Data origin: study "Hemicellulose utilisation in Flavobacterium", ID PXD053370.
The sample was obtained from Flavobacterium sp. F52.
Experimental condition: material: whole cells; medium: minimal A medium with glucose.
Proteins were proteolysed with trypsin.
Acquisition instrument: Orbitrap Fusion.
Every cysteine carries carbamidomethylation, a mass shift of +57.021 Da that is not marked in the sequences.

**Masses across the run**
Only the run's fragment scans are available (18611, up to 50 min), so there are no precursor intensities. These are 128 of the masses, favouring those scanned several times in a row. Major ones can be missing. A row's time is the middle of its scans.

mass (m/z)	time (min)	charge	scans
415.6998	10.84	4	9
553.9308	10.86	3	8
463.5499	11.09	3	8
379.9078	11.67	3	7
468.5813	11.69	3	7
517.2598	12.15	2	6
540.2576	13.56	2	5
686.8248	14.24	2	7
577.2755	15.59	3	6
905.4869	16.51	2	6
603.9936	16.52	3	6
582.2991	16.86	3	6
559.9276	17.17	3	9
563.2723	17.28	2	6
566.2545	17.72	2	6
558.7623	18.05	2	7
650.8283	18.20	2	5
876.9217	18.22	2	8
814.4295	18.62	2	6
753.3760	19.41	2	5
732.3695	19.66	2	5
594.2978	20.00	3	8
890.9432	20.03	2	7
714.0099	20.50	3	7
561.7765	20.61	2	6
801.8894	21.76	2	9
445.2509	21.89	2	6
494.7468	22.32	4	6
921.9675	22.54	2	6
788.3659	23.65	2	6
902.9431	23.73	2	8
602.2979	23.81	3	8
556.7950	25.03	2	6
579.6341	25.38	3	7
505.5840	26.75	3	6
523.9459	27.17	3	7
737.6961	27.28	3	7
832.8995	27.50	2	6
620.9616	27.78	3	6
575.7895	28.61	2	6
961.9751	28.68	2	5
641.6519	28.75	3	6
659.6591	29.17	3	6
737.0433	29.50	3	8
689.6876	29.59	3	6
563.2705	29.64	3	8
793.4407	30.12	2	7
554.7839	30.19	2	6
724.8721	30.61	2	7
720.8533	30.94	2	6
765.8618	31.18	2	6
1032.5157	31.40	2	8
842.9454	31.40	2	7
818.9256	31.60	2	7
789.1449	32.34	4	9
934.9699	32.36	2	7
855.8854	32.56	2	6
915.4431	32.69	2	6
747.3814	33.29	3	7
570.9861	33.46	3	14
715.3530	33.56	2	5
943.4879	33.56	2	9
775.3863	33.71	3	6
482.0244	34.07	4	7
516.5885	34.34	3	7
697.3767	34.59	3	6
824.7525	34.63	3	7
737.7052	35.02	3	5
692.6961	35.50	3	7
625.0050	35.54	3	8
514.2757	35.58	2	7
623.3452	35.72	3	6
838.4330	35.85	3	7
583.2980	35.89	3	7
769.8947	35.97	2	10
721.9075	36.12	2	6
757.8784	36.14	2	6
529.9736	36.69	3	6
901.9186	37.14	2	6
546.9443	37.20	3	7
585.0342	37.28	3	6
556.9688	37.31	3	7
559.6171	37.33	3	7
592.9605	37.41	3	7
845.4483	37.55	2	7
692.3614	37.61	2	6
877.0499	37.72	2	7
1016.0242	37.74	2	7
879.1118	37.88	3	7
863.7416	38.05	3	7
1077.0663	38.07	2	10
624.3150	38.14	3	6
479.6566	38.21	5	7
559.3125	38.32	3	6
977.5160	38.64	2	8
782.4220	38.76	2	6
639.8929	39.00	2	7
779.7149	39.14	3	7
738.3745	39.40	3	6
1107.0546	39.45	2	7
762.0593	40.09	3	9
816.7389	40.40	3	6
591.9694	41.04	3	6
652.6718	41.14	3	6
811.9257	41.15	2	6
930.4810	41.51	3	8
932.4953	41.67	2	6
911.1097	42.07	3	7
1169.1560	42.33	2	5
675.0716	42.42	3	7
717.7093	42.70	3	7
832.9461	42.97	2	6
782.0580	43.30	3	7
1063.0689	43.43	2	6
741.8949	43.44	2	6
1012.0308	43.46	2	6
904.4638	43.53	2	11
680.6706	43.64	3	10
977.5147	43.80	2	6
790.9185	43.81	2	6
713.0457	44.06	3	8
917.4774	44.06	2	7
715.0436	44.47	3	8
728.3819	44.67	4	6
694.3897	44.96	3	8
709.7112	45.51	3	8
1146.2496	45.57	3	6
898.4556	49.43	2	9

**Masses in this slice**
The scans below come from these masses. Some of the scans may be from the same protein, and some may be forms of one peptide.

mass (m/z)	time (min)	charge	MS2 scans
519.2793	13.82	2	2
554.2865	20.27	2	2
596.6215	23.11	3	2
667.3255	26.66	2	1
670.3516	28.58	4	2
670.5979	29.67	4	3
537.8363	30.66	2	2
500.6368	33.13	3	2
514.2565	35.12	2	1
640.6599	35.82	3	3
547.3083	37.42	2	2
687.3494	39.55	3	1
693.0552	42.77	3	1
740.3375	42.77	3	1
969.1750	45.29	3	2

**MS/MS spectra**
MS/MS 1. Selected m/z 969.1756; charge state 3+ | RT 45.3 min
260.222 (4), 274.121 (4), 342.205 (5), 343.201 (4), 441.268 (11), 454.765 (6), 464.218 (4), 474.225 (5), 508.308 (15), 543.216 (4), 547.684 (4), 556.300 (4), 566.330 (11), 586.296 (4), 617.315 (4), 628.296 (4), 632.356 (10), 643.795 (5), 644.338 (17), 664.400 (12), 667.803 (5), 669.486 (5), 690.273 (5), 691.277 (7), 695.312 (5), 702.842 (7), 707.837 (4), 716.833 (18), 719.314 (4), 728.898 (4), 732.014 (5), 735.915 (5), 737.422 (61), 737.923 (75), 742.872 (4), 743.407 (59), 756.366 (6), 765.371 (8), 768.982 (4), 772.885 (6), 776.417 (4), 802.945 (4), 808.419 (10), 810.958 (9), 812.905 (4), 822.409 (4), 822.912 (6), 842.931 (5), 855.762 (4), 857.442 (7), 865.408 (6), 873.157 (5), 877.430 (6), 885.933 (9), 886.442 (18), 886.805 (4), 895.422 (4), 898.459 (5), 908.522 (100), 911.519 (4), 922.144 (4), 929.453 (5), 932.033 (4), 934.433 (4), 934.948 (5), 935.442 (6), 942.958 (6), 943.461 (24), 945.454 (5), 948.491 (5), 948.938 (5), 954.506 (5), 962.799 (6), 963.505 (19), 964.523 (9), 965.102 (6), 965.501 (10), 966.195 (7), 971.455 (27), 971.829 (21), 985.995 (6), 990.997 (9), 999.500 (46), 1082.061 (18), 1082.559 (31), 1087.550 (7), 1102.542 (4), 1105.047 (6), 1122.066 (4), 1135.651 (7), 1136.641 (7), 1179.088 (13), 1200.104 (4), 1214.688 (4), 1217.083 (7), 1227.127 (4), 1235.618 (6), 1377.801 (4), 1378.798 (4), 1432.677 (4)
Sequence: KSWLEVPENSDFPIQNIPFGVFLTK [strong, 90%]
Assignments: 508.308 = y4, 664.400 = y6, 908.522 = y8, 454.765 = y8²⁺, 1135.651 = y10, 632.356 = y11²⁺, 737.422 = y13²⁺, 810.958 = y14²⁺, 1082.061 = y19²⁺, 644.338 = b5, 743.407 = b6, 1432.677 = b12, 716.833 = b12²⁺, 765.371 = b13²⁺, 885.933 = b15²⁺, 942.958 = b16²⁺, 999.500 = b17²⁺, 707.837 = b12-H2O²⁺, 756.366 = b13-H2O²⁺, 812.905 = b14-H2O²⁺, 877.430 = b15-NH3²⁺, 990.997 = b17-NH3²⁺, 963.505 = precursor-NH3³⁺, 566.330 = internal-PIQNI, 690.273 = internal-PENSDF, 737.923 = y13²⁺ isotope, 886.442 = b15²⁺ isotope, 1082.559 = y19²⁺ isotope

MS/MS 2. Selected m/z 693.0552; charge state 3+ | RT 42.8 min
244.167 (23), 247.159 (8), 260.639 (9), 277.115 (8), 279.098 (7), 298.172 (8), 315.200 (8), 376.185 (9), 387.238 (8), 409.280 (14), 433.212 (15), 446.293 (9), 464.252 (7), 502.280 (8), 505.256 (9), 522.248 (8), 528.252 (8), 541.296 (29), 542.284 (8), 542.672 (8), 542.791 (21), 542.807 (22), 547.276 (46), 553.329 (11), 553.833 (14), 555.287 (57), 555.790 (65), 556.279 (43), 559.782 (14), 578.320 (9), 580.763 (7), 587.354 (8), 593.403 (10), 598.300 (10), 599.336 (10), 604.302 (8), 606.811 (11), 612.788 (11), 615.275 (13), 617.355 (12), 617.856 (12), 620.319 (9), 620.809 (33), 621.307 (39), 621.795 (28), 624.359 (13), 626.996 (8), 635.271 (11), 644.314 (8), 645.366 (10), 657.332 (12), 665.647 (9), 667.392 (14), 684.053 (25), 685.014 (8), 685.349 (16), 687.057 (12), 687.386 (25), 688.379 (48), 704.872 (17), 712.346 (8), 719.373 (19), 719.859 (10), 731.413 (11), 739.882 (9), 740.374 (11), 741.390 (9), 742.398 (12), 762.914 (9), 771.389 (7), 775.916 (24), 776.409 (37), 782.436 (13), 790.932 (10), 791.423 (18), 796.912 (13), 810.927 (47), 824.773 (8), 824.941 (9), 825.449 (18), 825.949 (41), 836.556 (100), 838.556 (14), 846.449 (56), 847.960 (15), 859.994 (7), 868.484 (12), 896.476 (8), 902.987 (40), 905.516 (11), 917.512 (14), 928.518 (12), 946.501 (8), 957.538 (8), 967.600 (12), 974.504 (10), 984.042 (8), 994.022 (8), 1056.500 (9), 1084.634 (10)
Sequence: not identified

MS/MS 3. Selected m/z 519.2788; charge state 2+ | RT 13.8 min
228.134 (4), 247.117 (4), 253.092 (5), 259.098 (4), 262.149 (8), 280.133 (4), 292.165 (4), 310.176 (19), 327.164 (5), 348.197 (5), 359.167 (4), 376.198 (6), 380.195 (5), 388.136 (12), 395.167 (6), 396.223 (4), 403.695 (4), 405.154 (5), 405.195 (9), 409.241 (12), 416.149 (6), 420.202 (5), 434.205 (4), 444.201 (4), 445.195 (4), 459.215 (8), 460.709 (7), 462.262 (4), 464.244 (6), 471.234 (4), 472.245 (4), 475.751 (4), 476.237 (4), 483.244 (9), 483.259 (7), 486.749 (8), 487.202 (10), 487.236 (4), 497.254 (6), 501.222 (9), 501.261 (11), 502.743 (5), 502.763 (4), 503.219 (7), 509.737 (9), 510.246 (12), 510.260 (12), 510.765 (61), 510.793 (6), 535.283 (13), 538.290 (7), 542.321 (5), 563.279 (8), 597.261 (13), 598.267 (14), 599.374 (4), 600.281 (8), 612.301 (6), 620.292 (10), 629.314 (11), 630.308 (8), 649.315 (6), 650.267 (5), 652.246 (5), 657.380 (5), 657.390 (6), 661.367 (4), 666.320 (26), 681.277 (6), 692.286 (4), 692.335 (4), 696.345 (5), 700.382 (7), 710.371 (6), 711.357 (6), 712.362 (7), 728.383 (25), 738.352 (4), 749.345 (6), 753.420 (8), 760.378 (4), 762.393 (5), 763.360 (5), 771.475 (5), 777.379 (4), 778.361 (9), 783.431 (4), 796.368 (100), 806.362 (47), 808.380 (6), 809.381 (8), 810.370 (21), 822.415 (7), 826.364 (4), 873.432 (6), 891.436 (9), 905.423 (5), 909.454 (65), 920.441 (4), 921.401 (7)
Sequence: KIEEEVYK [very strong, 99%]
Source protein: BatD domain containing protein (NU08_1704, A0A444W104, Flavobacterium anhuiense)
Assignments: 310.176 = y2, 409.241 = y3, 538.290 = y4, 796.368 = y6, 909.454 = y7, 629.314 = b5, 728.383 = b6, 891.436 = b7, 292.165 = y2-H2O, 649.315 = y5-H2O, 778.361 = y6-H2O, 483.244 = b4-NH3, 710.371 = b6-H2O, 711.357 = b6-NH3, 873.432 = b7-H2O, 700.382 = a6, 510.765 = precursor-NH3²⁺, 388.136 = internal-EEE, 487.202 = internal-EEEV, 501.222 = internal-IEEE

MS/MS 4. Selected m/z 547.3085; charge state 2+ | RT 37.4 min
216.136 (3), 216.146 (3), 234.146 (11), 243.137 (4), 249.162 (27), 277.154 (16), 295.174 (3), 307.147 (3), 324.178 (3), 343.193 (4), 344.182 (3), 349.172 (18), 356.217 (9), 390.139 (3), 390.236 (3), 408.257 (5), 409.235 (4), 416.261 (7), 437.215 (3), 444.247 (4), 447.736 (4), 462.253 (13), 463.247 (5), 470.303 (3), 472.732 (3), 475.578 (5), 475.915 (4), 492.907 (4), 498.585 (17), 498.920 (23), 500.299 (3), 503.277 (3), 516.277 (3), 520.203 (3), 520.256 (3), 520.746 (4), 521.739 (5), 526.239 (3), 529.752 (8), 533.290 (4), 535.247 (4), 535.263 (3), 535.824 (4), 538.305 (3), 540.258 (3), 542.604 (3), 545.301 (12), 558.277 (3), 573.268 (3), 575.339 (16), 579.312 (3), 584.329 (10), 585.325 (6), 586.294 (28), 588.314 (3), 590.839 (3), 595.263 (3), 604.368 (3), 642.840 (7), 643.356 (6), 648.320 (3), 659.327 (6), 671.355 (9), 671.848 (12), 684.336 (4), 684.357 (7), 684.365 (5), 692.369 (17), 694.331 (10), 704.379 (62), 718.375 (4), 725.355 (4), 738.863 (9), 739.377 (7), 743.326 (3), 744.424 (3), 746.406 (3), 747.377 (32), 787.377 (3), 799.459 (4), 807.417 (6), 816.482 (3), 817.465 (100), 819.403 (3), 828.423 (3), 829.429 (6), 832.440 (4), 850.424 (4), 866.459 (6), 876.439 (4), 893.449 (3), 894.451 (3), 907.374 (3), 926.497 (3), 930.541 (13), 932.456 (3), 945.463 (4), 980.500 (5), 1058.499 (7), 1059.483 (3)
Sequence: YLIELIN(deam)SK [very strong, 99%]
Source protein: DNA-directed RNA polymerase subunit beta (rpoB, A0AAC9CZB4, Flavobacterium anhuiense)
Assignments: 234.146 = y2, 349.172 = y3, 462.253 = y4, 575.339 = y5, 704.379 = y6, 817.465 = y7, 409.235 = y7²⁺, 930.541 = y8, 277.154 = b2, 390.236 = b3, 216.136 = y2-H2O, 444.247 = y4-H2O, 344.182 = y6-NH3²⁺, 799.459 = y7-H2O, 249.162 = a2, 538.305 = precursor-H2O²⁺, 356.217 = internal-LIE

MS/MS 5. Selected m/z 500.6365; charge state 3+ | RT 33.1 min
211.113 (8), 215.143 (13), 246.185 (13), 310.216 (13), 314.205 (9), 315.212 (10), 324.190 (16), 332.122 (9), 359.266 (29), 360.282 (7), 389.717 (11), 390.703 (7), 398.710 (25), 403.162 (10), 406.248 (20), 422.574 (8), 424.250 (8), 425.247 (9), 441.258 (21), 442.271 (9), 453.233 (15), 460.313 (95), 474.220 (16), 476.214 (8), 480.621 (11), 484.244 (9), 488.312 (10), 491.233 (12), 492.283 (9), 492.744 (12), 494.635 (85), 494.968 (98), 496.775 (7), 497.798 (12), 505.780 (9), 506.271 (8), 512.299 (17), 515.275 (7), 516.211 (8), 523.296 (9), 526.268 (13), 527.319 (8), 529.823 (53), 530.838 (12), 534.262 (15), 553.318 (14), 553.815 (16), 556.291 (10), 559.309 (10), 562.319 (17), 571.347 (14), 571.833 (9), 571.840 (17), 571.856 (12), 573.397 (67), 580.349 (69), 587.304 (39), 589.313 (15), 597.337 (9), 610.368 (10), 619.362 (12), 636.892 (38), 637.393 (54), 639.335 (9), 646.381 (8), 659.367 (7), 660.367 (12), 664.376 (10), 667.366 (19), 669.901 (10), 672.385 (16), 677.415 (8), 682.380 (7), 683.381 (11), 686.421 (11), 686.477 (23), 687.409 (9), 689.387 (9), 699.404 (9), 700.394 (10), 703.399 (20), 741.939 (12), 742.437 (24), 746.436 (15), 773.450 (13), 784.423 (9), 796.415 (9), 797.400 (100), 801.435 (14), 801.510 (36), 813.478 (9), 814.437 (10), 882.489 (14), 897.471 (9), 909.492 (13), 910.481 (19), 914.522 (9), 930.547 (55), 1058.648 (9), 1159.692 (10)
Sequence: QVLTKEDIITIVK [very strong, 99%]
Source protein: DNA-directed RNA polymerase subunit beta (rpoB, A0AAC9CZB4, Flavobacterium anhuiense)
Assignments: 246.185 = y2, 359.266 = y3, 460.313 = y4, 573.397 = y5, 686.477 = y6, 801.510 = y7, 930.547 = y8, 1058.648 = y9, 529.823 = y9²⁺, 1159.692 = y10, 580.349 = y10²⁺, 636.892 = y11²⁺, 686.421 = y12²⁺, 442.271 = b4, 699.404 = b6, 814.437 = b7, 571.347 = y10-H2O²⁺, 571.840 = y10-NH3²⁺, 324.190 = b3-NH3, 424.250 = b4-H2O, 425.247 = b4-NH3, 682.380 = b6-NH3, 796.415 = b7-H2O, 797.400 = b7-NH3, 398.710 = b7-H2O²⁺, 909.492 = b8-H2O, 910.481 = b8-NH3, 562.319 = b10-H2O²⁺, 619.362 = b11-NH3²⁺, 494.635 = precursor-H2O³⁺, 494.968 = precursor-NH3³⁺, 314.205 = internal-VLT, 474.220 = internal-TKED, 637.393 = y11²⁺ isotope

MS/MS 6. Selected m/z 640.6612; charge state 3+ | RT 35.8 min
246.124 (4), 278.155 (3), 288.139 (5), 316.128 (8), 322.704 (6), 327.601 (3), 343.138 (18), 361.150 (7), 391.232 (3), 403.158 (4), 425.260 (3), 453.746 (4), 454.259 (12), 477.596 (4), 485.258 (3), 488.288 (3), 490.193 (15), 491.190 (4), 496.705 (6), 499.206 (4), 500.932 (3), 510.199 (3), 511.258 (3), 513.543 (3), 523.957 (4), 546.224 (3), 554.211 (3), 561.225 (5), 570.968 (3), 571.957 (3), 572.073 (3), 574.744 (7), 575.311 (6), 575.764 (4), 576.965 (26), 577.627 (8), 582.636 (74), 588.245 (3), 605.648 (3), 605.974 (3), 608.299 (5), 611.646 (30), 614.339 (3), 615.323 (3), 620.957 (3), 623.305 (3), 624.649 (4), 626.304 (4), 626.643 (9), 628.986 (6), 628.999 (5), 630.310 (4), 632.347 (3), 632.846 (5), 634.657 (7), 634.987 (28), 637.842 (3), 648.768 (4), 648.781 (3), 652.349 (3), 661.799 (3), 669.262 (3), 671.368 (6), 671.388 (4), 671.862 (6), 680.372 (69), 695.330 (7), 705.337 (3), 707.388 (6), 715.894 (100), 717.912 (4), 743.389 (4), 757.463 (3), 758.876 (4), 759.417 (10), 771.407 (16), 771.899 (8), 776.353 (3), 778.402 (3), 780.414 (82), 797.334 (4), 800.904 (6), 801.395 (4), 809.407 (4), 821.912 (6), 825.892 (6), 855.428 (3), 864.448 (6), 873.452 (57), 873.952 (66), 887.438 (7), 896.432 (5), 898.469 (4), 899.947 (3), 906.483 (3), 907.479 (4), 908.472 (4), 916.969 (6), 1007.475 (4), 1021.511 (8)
Sequence: SSWEAPLKDFDRPLMK [very strong, 99%]
Source protein: Phosphohistidine phosphatase, SixA (NU08_2726, A0A444VX01, Flavobacterium anhuiense)
Assignments: 278.155 = y2, 391.232 = y3, 488.288 = y4, 759.417 = y6, 906.483 = y7, 453.746 = y7²⁺, 1021.511 = y8, 511.258 = y8²⁺, 575.311 = y9²⁺, 680.372 = y11²⁺, 715.894 = y12²⁺, 780.414 = y13²⁺, 873.452 = y14²⁺, 582.636 = y14³⁺, 916.969 = y15²⁺, 611.646 = y15³⁺, 361.150 = b3, 490.193 = b4, 561.225 = b5, 821.912 = b14²⁺, 887.438 = b15²⁺, 671.368 = y11-H2O²⁺, 671.862 = y11-NH3²⁺, 707.388 = y12-NH3²⁺, 771.407 = y13-H2O²⁺, 771.899 = y13-NH3²⁺, 864.448 = y14-H2O²⁺, 343.138 = b3-H2O, 634.657 = precursor-H2O³⁺, 634.987 = precursor-NH3³⁺, 316.128 = internal-WE, 403.158 = internal-SWE, 873.952 = y14²⁺ isotope

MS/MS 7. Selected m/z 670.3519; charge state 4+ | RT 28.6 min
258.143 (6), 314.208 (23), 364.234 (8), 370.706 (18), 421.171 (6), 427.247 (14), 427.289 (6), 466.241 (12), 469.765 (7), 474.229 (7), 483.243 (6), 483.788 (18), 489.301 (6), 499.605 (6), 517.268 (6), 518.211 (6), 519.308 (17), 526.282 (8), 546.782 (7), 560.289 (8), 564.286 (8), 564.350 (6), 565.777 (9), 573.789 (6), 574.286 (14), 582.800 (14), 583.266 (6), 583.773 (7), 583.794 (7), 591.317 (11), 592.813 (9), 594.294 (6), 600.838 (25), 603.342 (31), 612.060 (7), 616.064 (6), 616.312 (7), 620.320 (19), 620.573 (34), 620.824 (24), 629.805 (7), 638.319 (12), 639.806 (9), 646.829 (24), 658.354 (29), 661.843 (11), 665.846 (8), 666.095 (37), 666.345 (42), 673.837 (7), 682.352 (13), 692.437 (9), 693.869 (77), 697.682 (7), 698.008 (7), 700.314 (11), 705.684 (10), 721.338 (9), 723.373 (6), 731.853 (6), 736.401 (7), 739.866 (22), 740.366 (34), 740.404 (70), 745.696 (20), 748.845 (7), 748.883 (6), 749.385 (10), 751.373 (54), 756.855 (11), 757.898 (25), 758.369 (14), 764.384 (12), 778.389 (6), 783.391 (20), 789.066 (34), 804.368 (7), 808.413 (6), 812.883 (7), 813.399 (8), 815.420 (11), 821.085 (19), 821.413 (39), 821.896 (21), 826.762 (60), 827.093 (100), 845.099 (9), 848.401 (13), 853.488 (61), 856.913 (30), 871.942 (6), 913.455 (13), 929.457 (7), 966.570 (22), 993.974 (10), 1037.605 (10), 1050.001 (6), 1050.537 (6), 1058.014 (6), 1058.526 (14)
Sequence: SILLHKEDNNQADYAIIHNTLQK [very strong, 99%]
Source protein: DNA-directed RNA polymerase subunit beta (rpoB, A0AAC9CZB4, Flavobacterium anhuiense)
Assignments: 489.301 = y4, 603.342 = y5, 740.404 = y6, 370.706 = y6²⁺, 853.488 = y7, 427.247 = y7²⁺, 966.570 = y8, 483.788 = y8²⁺, 1037.605 = y9, 519.308 = y9²⁺, 600.838 = y10²⁺, 658.354 = y11²⁺, 693.869 = y12²⁺, 757.898 = y13²⁺, 871.942 = y15²⁺, 929.457 = y16²⁺, 993.974 = y17²⁺, 1058.014 = y18²⁺, 705.684 = y18³⁺, 751.373 = y19³⁺, 789.066 = y20³⁺, 826.762 = y21³⁺, 620.320 = y21⁴⁺, 314.208 = b3, 427.289 = b4, 564.350 = b5, 692.437 = b6, 582.800 = b10²⁺, 646.829 = b11²⁺, 682.352 = b12²⁺, 739.866 = b13²⁺, 856.913 = b15²⁺, 913.455 = b16²⁺, 764.384 = b20³⁺, 258.143 = y2-NH3, 723.373 = y6-NH3, 749.385 = y13-NH3²⁺, 517.268 = b9-NH3²⁺, 573.789 = b10-H2O²⁺, 574.286 = b10-NH3²⁺, 638.319 = b11-NH3²⁺, 673.837 = b12-NH3²⁺, 812.883 = b14-NH3²⁺, 848.401 = b15-NH3²⁺, 665.846 = precursor-H2O⁴⁺, 666.095 = precursor-NH3⁴⁺, 364.234 = internal-LLH, 421.171 = internal-ADYA, 466.241 = internal-IHNT, 620.573 = y21⁴⁺ isotope, 620.824 = y21⁴⁺ 2nd isotope, 666.345 = precursor-NH3⁴⁺ isotope, 740.366 = b13²⁺ isotope, 827.093 = y21³⁺ isotope, 1058.526 = y18²⁺ isotope

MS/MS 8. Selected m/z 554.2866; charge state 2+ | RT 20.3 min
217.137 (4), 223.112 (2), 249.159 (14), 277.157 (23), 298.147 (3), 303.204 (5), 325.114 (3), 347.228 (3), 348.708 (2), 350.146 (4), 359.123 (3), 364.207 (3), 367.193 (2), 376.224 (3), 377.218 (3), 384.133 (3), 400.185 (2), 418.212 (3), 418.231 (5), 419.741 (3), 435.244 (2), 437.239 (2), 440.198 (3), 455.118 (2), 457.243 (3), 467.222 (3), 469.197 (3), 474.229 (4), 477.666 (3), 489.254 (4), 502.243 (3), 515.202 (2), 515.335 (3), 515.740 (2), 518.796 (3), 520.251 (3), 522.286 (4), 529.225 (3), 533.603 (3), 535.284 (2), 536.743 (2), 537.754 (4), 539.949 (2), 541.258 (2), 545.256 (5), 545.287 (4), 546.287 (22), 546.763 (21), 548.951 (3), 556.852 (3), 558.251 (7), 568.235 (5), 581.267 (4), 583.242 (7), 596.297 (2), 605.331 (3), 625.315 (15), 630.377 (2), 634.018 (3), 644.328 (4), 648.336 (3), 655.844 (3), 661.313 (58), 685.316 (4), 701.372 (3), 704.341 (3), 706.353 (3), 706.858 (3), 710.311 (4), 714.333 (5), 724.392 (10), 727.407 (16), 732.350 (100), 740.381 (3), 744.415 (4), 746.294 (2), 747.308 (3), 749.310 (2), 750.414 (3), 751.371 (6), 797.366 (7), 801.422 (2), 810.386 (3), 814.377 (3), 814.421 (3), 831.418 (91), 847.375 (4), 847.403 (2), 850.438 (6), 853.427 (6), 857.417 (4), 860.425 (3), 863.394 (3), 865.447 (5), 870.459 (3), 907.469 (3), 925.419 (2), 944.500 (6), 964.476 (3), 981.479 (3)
Sequence: YIVALDEER [moderate, 80%]; alternatively YIVADLEER [very weak, 15%]
These differ by one swap of neighbours.
Source protein: LysR family transcriptional regulator, hydrogen peroxide-inducible genes activator (SAMN02927916_2310, A0ABY0LSB7, Flavobacterium anhuiense), if the peptide is right
Assignments for the first candidate: 661.313 = y5, 732.350 = y6, 831.418 = y7, 944.500 = y8, 277.157 = b2, 376.224 = b3, 714.333 = y6-H2O, 249.159 = a2

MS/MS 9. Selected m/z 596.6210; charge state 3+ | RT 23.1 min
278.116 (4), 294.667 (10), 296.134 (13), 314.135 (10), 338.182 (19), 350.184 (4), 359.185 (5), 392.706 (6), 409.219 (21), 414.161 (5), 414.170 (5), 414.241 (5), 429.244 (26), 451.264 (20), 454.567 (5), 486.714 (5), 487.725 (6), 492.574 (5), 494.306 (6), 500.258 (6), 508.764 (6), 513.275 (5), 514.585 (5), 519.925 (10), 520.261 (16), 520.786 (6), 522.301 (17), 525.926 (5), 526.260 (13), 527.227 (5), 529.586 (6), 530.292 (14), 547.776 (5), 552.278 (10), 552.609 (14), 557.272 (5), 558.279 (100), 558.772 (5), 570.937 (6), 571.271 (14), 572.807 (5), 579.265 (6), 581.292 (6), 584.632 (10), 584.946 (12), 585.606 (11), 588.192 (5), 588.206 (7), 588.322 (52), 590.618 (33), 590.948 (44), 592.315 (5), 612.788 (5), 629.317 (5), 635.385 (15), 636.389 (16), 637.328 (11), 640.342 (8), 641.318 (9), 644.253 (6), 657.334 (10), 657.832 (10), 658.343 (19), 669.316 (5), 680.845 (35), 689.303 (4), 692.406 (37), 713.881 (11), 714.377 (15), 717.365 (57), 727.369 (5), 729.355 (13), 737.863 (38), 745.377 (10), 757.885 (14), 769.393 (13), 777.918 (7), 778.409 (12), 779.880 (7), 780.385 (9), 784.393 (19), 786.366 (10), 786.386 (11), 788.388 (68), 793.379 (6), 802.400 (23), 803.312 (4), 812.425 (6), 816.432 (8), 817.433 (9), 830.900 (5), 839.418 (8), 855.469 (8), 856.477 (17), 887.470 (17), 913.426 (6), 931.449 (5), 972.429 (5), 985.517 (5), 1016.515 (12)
Sequence: DPTNSEKEAVEHIYR [very strong, 99%]
Source protein: DNA-directed RNA polymerase subunit beta (rpoB, A0AAC9CZB4, Flavobacterium anhuiense)
Assignments: 338.182 = y2, 451.264 = y3, 588.322 = y4, 294.667 = y4²⁺, 717.365 = y5, 359.185 = y5²⁺, 816.432 = y6, 887.470 = y7, 1016.515 = y8, 508.764 = y8²⁺, 572.807 = y9²⁺, 637.328 = y10²⁺, 680.845 = y11²⁺, 737.863 = y12²⁺, 788.388 = y13²⁺, 525.926 = y13³⁺, 558.279 = y14³⁺, 314.135 = b3, 644.253 = b6, 972.429 = b9, 486.714 = b9²⁺, 350.184 = y5-H2O²⁺, 729.355 = y12-NH3²⁺, 779.880 = y13-NH3²⁺, 590.618 = precursor-H2O³⁺, 590.948 = precursor-NH3³⁺, 780.385 = y13-NH3²⁺ isotope

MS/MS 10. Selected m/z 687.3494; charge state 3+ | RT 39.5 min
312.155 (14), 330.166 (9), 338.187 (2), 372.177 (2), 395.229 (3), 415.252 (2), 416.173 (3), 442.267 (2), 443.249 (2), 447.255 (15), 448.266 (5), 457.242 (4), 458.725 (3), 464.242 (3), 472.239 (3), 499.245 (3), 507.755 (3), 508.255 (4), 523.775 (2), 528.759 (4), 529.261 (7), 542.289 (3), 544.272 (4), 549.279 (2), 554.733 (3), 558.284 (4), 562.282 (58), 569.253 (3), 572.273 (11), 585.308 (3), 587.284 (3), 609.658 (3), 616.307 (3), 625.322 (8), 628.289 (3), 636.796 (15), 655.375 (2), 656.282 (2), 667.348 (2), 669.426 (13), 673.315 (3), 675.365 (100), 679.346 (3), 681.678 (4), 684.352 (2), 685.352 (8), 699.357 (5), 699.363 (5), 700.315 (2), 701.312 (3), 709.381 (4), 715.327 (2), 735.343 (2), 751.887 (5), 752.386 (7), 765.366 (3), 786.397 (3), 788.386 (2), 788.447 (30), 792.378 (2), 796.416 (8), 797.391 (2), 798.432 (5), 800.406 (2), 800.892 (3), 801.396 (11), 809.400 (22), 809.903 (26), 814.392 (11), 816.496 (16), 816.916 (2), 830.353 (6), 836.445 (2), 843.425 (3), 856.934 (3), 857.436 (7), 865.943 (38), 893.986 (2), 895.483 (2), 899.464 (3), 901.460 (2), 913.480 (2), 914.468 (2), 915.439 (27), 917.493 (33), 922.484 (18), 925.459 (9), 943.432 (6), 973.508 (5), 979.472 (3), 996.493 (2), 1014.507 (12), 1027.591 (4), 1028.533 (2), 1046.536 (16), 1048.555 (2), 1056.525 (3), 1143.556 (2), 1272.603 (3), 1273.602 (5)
Sequence: DTIIDKDNVEEIIDSNVK [very strong, 99%]
Source protein: DNA-directed RNA polymerase subunit beta (rpoB, A0AAC9CZB4, Flavobacterium anhuiense)
Assignments: 447.255 = y4, 562.282 = y5, 675.365 = y6, 338.187 = y6²⁺, 788.447 = y7, 917.493 = y8, 1046.536 = y9, 523.775 = y9²⁺, 751.887 = y13²⁺, 809.400 = y14²⁺, 865.943 = y15²⁺, 922.484 = y16²⁺, 330.166 = b3, 443.249 = b4, 801.396 = b7, 915.439 = b8, 1014.507 = b9, 507.755 = b9²⁺, 1143.556 = b10, 572.273 = b10²⁺, 1272.603 = b11, 636.796 = b11²⁺, 544.272 = y5-H2O, 1028.533 = y9-H2O, 800.892 = y14-NH3²⁺, 856.934 = y15-H2O²⁺, 857.436 = y15-NH3²⁺, 913.480 = y16-H2O²⁺, 312.155 = b3-H2O, 996.493 = b9-H2O, 499.245 = b9-NH3²⁺, 628.289 = b11-NH3²⁺, 415.252 = a4, 681.678 = precursor-NH3³⁺, 372.177 = internal-EEI, 457.242 = internal-KDNV, 472.239 = internal-IDKD, 752.386 = y13²⁺ isotope, 809.903 = y14²⁺ isotope

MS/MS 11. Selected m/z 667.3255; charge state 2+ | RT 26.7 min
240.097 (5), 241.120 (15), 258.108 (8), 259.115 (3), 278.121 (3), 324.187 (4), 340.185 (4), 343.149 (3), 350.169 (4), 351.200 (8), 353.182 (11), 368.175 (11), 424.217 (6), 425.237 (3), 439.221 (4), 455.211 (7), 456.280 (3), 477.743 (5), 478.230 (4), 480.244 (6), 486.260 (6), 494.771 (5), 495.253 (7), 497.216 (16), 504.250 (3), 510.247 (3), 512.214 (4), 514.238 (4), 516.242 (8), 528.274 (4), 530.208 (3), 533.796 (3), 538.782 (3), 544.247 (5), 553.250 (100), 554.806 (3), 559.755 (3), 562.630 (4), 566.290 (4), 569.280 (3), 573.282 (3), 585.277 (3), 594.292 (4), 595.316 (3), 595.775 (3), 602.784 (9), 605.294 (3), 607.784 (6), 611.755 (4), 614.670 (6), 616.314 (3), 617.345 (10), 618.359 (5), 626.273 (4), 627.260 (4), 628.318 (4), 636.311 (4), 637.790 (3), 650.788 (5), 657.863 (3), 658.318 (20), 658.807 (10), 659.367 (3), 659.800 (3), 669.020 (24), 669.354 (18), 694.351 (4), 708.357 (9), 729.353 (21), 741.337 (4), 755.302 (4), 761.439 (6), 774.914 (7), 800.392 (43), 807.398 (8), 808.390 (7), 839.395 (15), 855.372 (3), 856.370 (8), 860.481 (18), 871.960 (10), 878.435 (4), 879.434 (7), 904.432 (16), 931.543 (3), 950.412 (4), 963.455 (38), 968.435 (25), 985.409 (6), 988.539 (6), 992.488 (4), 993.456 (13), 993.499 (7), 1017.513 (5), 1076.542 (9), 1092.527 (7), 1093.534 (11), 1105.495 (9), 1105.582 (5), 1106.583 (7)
Sequence: EQIYAAYANYK [very strong, 99%]
Assignments: 424.217 = y3, 495.253 = y4, 658.318 = y5, 729.353 = y6, 800.392 = y7, 963.455 = y8, 1076.542 = y9, 538.782 = y9²⁺, 258.108 = b2, 605.294 = b5, 839.395 = b7, 478.230 = y4-NH3, 594.292 = y10-NH3²⁺, 240.097 = b2-H2O, 353.182 = b3-H2O, 516.242 = b4-H2O, 658.807 = precursor-NH3²⁺, 512.214 = internal-YANY

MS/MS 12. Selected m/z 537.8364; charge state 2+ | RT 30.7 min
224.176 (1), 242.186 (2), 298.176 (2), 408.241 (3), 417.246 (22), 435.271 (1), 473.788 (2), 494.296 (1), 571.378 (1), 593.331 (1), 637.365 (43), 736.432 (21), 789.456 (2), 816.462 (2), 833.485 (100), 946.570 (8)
Sequence: KLPVTTLFR [very strong, 99%]
Source protein: DNA-directed RNA polymerase subunit beta (rpoB, A0AAC9CZB4, Flavobacterium anhuiense)
Assignments: 435.271 = y3, 637.365 = y5, 736.432 = y6, 833.485 = y7, 417.246 = y7²⁺, 946.570 = y8, 473.788 = y8²⁺, 242.186 = b2, 816.462 = y7-NH3, 408.241 = y7-H2O²⁺, 224.176 = b2-H2O, 298.176 = internal-PVT

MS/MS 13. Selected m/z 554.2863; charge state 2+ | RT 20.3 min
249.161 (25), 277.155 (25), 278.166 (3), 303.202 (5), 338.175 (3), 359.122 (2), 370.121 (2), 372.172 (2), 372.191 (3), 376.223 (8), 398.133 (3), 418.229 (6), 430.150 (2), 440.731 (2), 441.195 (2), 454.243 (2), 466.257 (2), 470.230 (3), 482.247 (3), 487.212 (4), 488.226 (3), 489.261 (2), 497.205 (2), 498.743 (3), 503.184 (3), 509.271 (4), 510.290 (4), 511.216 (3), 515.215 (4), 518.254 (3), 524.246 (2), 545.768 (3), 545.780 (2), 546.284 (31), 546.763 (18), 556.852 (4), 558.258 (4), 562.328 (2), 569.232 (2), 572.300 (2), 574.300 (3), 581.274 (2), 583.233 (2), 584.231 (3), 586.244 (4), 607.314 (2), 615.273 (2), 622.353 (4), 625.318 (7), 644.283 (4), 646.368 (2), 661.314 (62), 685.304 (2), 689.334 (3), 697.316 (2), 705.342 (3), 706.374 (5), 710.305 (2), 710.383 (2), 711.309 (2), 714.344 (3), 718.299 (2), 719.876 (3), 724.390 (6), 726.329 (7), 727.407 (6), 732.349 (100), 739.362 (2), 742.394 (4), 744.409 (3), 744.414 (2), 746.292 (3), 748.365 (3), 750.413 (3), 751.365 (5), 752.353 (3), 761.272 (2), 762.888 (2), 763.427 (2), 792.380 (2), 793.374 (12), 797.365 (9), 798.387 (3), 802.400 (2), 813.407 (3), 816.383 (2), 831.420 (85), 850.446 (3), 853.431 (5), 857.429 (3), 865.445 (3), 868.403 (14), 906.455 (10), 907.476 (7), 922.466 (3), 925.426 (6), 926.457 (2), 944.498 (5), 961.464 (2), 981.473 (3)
Sequence: YIVALDEER [strong, 90%]
Source protein: LysR family transcriptional regulator, hydrogen peroxide-inducible genes activator (SAMN02927916_2310, A0ABY0LSB7, Flavobacterium anhuiense)
Assignments: 661.314 = y5, 732.349 = y6, 831.420 = y7, 944.498 = y8, 277.155 = b2, 376.223 = b3, 644.283 = y5-NH3, 714.344 = y6-H2O, 813.407 = y7-H2O, 249.161 = a2, 545.780 = precursor-NH3²⁺

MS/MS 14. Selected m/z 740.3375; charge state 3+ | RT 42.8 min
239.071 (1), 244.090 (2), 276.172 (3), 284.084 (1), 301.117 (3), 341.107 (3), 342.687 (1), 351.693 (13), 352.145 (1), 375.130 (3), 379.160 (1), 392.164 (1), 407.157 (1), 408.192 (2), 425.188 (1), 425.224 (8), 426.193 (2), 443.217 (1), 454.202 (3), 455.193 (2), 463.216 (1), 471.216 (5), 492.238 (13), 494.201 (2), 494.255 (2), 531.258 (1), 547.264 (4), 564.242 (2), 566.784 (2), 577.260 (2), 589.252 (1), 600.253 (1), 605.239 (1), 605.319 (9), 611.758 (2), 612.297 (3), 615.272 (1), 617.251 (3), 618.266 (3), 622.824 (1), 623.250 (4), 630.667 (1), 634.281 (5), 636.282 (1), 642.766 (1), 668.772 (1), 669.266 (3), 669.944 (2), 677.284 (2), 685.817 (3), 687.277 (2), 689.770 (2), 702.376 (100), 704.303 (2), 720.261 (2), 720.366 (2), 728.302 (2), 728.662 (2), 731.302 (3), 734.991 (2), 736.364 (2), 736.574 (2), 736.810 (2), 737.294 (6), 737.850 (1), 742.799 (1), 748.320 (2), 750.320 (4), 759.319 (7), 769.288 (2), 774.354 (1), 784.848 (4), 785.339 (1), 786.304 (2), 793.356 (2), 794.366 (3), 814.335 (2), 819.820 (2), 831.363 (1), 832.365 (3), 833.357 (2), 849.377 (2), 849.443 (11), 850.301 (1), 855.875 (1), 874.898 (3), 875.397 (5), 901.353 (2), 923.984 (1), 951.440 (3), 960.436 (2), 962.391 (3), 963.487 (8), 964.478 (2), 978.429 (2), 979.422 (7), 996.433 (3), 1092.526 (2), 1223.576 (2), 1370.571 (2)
Sequence: GNEGLYNTFMENFPITDTR [very strong, 99%]
Source protein: DNA-directed RNA polymerase subunit beta (rpoB, A0AAC9CZB4, Flavobacterium anhuiense)
Assignments: 492.238 = y4, 605.319 = y5, 702.376 = y6, 351.693 = y6²⁺, 849.443 = y7, 425.224 = y7²⁺, 963.487 = y8, 1092.526 = y9, 1223.576 = y10, 612.297 = y10²⁺, 685.817 = y11²⁺, 793.356 = y13²⁺, 874.898 = y14²⁺, 301.117 = b3, 471.216 = b5, 634.281 = b6, 748.320 = b7, 849.377 = b8, 996.433 = b9, 1370.571 = b12, 342.687 = y6-H2O²⁺, 784.848 = y13-NH3²⁺, 951.440 = y16-NH3²⁺, 284.084 = b3-NH3, 341.107 = b4-NH3, 454.202 = b5-NH3, 617.251 = b6-NH3, 731.302 = b7-NH3, 831.363 = b8-H2O, 978.429 = b9-H2O, 979.422 = b9-NH3, 244.090 = internal-NE, 375.130 = internal-MEN, 379.160 = internal-YNT, 463.216 = internal-EGLY, 875.397 = y14²⁺ isotope

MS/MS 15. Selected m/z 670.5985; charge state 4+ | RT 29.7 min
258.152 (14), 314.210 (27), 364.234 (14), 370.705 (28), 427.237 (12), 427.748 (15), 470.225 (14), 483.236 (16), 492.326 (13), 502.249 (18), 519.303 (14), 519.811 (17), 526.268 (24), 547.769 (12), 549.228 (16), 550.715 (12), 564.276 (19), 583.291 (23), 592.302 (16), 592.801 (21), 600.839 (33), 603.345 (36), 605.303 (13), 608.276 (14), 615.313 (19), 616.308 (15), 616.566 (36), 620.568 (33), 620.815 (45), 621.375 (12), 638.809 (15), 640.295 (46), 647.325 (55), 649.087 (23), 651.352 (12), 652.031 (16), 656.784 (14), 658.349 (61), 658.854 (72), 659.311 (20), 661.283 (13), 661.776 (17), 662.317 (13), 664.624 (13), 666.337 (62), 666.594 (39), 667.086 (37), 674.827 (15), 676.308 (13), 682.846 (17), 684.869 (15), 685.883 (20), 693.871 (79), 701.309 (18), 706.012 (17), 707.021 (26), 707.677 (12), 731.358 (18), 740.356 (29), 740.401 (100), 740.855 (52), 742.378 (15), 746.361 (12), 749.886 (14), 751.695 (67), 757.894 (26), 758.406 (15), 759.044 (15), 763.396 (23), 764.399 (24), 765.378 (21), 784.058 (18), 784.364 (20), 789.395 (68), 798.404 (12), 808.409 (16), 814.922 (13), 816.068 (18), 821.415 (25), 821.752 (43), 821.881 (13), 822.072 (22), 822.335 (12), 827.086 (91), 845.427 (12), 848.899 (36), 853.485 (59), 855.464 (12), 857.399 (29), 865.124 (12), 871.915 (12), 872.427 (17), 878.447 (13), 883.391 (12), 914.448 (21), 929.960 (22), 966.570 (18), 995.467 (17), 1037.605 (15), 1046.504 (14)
Against scan 7, the neutral mass is about 0.99 Da heavier. Shared peaks include that scan's y7, y8, y9, y9²⁺, y10²⁺, y11²⁺, y12²⁺ and y13²⁺. Shifted by that mass, divided by the ion's charge: scan 7's b10²⁺ to 583.291, b11²⁺ to 647.325, b12²⁺ to 682.846, b13²⁺ to 740.356, b15²⁺ to 857.399.
Sequence: SILLHKEDN(deam)NQADYAIIHNTLQK [strong, 90%]; alternatively SILLHKEDNN(deam)QADYAIIHNTLQK [very weak, 5%]
The site of the modification is ambiguous.
Source protein: DNA-directed RNA polymerase subunit beta (rpoB, A0AAC9CZB4, Flavobacterium anhuiense)
Assignments for the first candidate: 603.345 = y5, 740.401 = y6, 370.705 = y6²⁺, 853.485 = y7, 966.570 = y8, 1037.605 = y9, 519.303 = y9²⁺, 600.839 = y10²⁺, 658.349 = y11²⁺, 693.871 = y12²⁺, 757.894 = y13²⁺, 814.922 = y14²⁺, 872.427 = y15²⁺, 929.960 = y16²⁺, 706.012 = y18³⁺, 751.695 = y19³⁺, 789.395 = y20³⁺, 827.086 = y21³⁺, 620.568 = y21⁴⁺, 314.210 = b3, 526.268 = b9²⁺, 583.291 = b10²⁺, 647.325 = b11²⁺, 682.846 = b12²⁺, 740.356 = b13²⁺, 821.881 = b14²⁺, 857.399 = b15²⁺, 684.869 = y12-H2O²⁺, 638.809 = b11-NH3²⁺, 731.358 = b13-H2O²⁺, 848.899 = b15-NH3²⁺, 666.337 = precursor-NH3⁴⁺, 364.234 = internal-LLH, 492.326 = internal-LLHK, 620.815 = y21⁴⁺ isotope, 658.854 = y11²⁺ isotope, 666.594 = precursor-NH3⁴⁺ isotope

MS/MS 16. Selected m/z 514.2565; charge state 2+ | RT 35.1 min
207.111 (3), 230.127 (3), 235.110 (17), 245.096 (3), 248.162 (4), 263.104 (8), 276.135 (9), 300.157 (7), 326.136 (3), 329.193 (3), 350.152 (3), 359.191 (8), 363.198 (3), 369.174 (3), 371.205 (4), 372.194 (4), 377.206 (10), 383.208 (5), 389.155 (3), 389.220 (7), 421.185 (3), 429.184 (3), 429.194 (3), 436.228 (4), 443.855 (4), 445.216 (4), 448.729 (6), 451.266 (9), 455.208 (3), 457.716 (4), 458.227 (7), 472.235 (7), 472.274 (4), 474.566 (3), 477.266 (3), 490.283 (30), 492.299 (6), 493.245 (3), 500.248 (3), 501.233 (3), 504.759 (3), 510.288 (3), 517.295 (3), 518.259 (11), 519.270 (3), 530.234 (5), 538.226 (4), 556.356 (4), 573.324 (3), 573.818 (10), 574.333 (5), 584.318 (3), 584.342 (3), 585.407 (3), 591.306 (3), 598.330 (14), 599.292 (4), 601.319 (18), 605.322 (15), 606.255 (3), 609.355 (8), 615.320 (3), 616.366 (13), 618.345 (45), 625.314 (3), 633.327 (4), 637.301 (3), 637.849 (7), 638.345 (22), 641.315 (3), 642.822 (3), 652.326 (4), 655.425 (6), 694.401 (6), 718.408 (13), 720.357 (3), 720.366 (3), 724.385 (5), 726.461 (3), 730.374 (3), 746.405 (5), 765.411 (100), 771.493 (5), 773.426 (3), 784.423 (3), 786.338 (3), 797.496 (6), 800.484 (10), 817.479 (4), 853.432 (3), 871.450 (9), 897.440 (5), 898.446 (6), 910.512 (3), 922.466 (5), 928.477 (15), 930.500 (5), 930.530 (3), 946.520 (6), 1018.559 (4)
Sequence: DFFQLETK [very strong, 99%]
Source protein: DNA-directed RNA polymerase subunit beta (rpoB, A0AAC9CZB4, Flavobacterium anhuiense)
Assignments: 248.162 = y2, 377.206 = y3, 490.283 = y4, 618.345 = y5, 765.411 = y6, 383.208 = y6²⁺, 263.104 = b2, 538.226 = b4, 359.191 = y3-H2O, 472.274 = y4-H2O, 601.319 = y5-NH3, 245.096 = b2-H2O, 235.110 = a2, 389.220 = internal-FQL, 518.259 = internal-FQLE

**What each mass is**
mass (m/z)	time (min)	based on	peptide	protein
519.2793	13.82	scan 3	KIEEEVYK	BatD domain containing protein (A0A444W104)
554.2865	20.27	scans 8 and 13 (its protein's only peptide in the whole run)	YIVALDEER	LysR family transcriptional regulator, hydrogen peroxide-inducible genes activator (A0ABY0LSB7) (rests on one peptide)
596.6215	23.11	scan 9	DPTNSEKEAVEHIYR	rpoB
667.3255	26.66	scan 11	EQIYAAYANYK	-
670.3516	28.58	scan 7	SILLHKEDNNQADYAIIHNTLQK	rpoB
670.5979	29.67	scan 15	SILLHKEDN(deam)NQADYAIIHNTLQK (site uncertain)	rpoB
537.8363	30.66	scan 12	KLPVTTLFR	rpoB
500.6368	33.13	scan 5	QVLTKEDIITIVK	rpoB
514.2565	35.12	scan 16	DFFQLETK	rpoB
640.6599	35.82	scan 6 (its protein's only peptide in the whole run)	SSWEAPLKDFDRPLMK	Phosphohistidine phosphatase, SixA (A0A444VX01) (rests on one peptide)
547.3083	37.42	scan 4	YLIELIN(deam)SK	rpoB
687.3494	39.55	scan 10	DTIIDKDNVEEIIDSNVK	rpoB
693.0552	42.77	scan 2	unknown	-
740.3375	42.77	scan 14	GNEGLYNTFMENFPITDTR	rpoB
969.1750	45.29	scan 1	KSWLEVPENSDFPIQNIPFGVFLTK	-

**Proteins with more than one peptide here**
- Scans 4, 5, 7, 9, 10, 12, 14, 15 and 16: 8 peptides of DNA-directed RNA polymerase subunit beta (rpoB, A0AAC9CZB4, Flavobacterium anhuiense). These scans cover residues 33-40, 45-63, 197-205, 273-328 and 378-399 of its 1270 residues.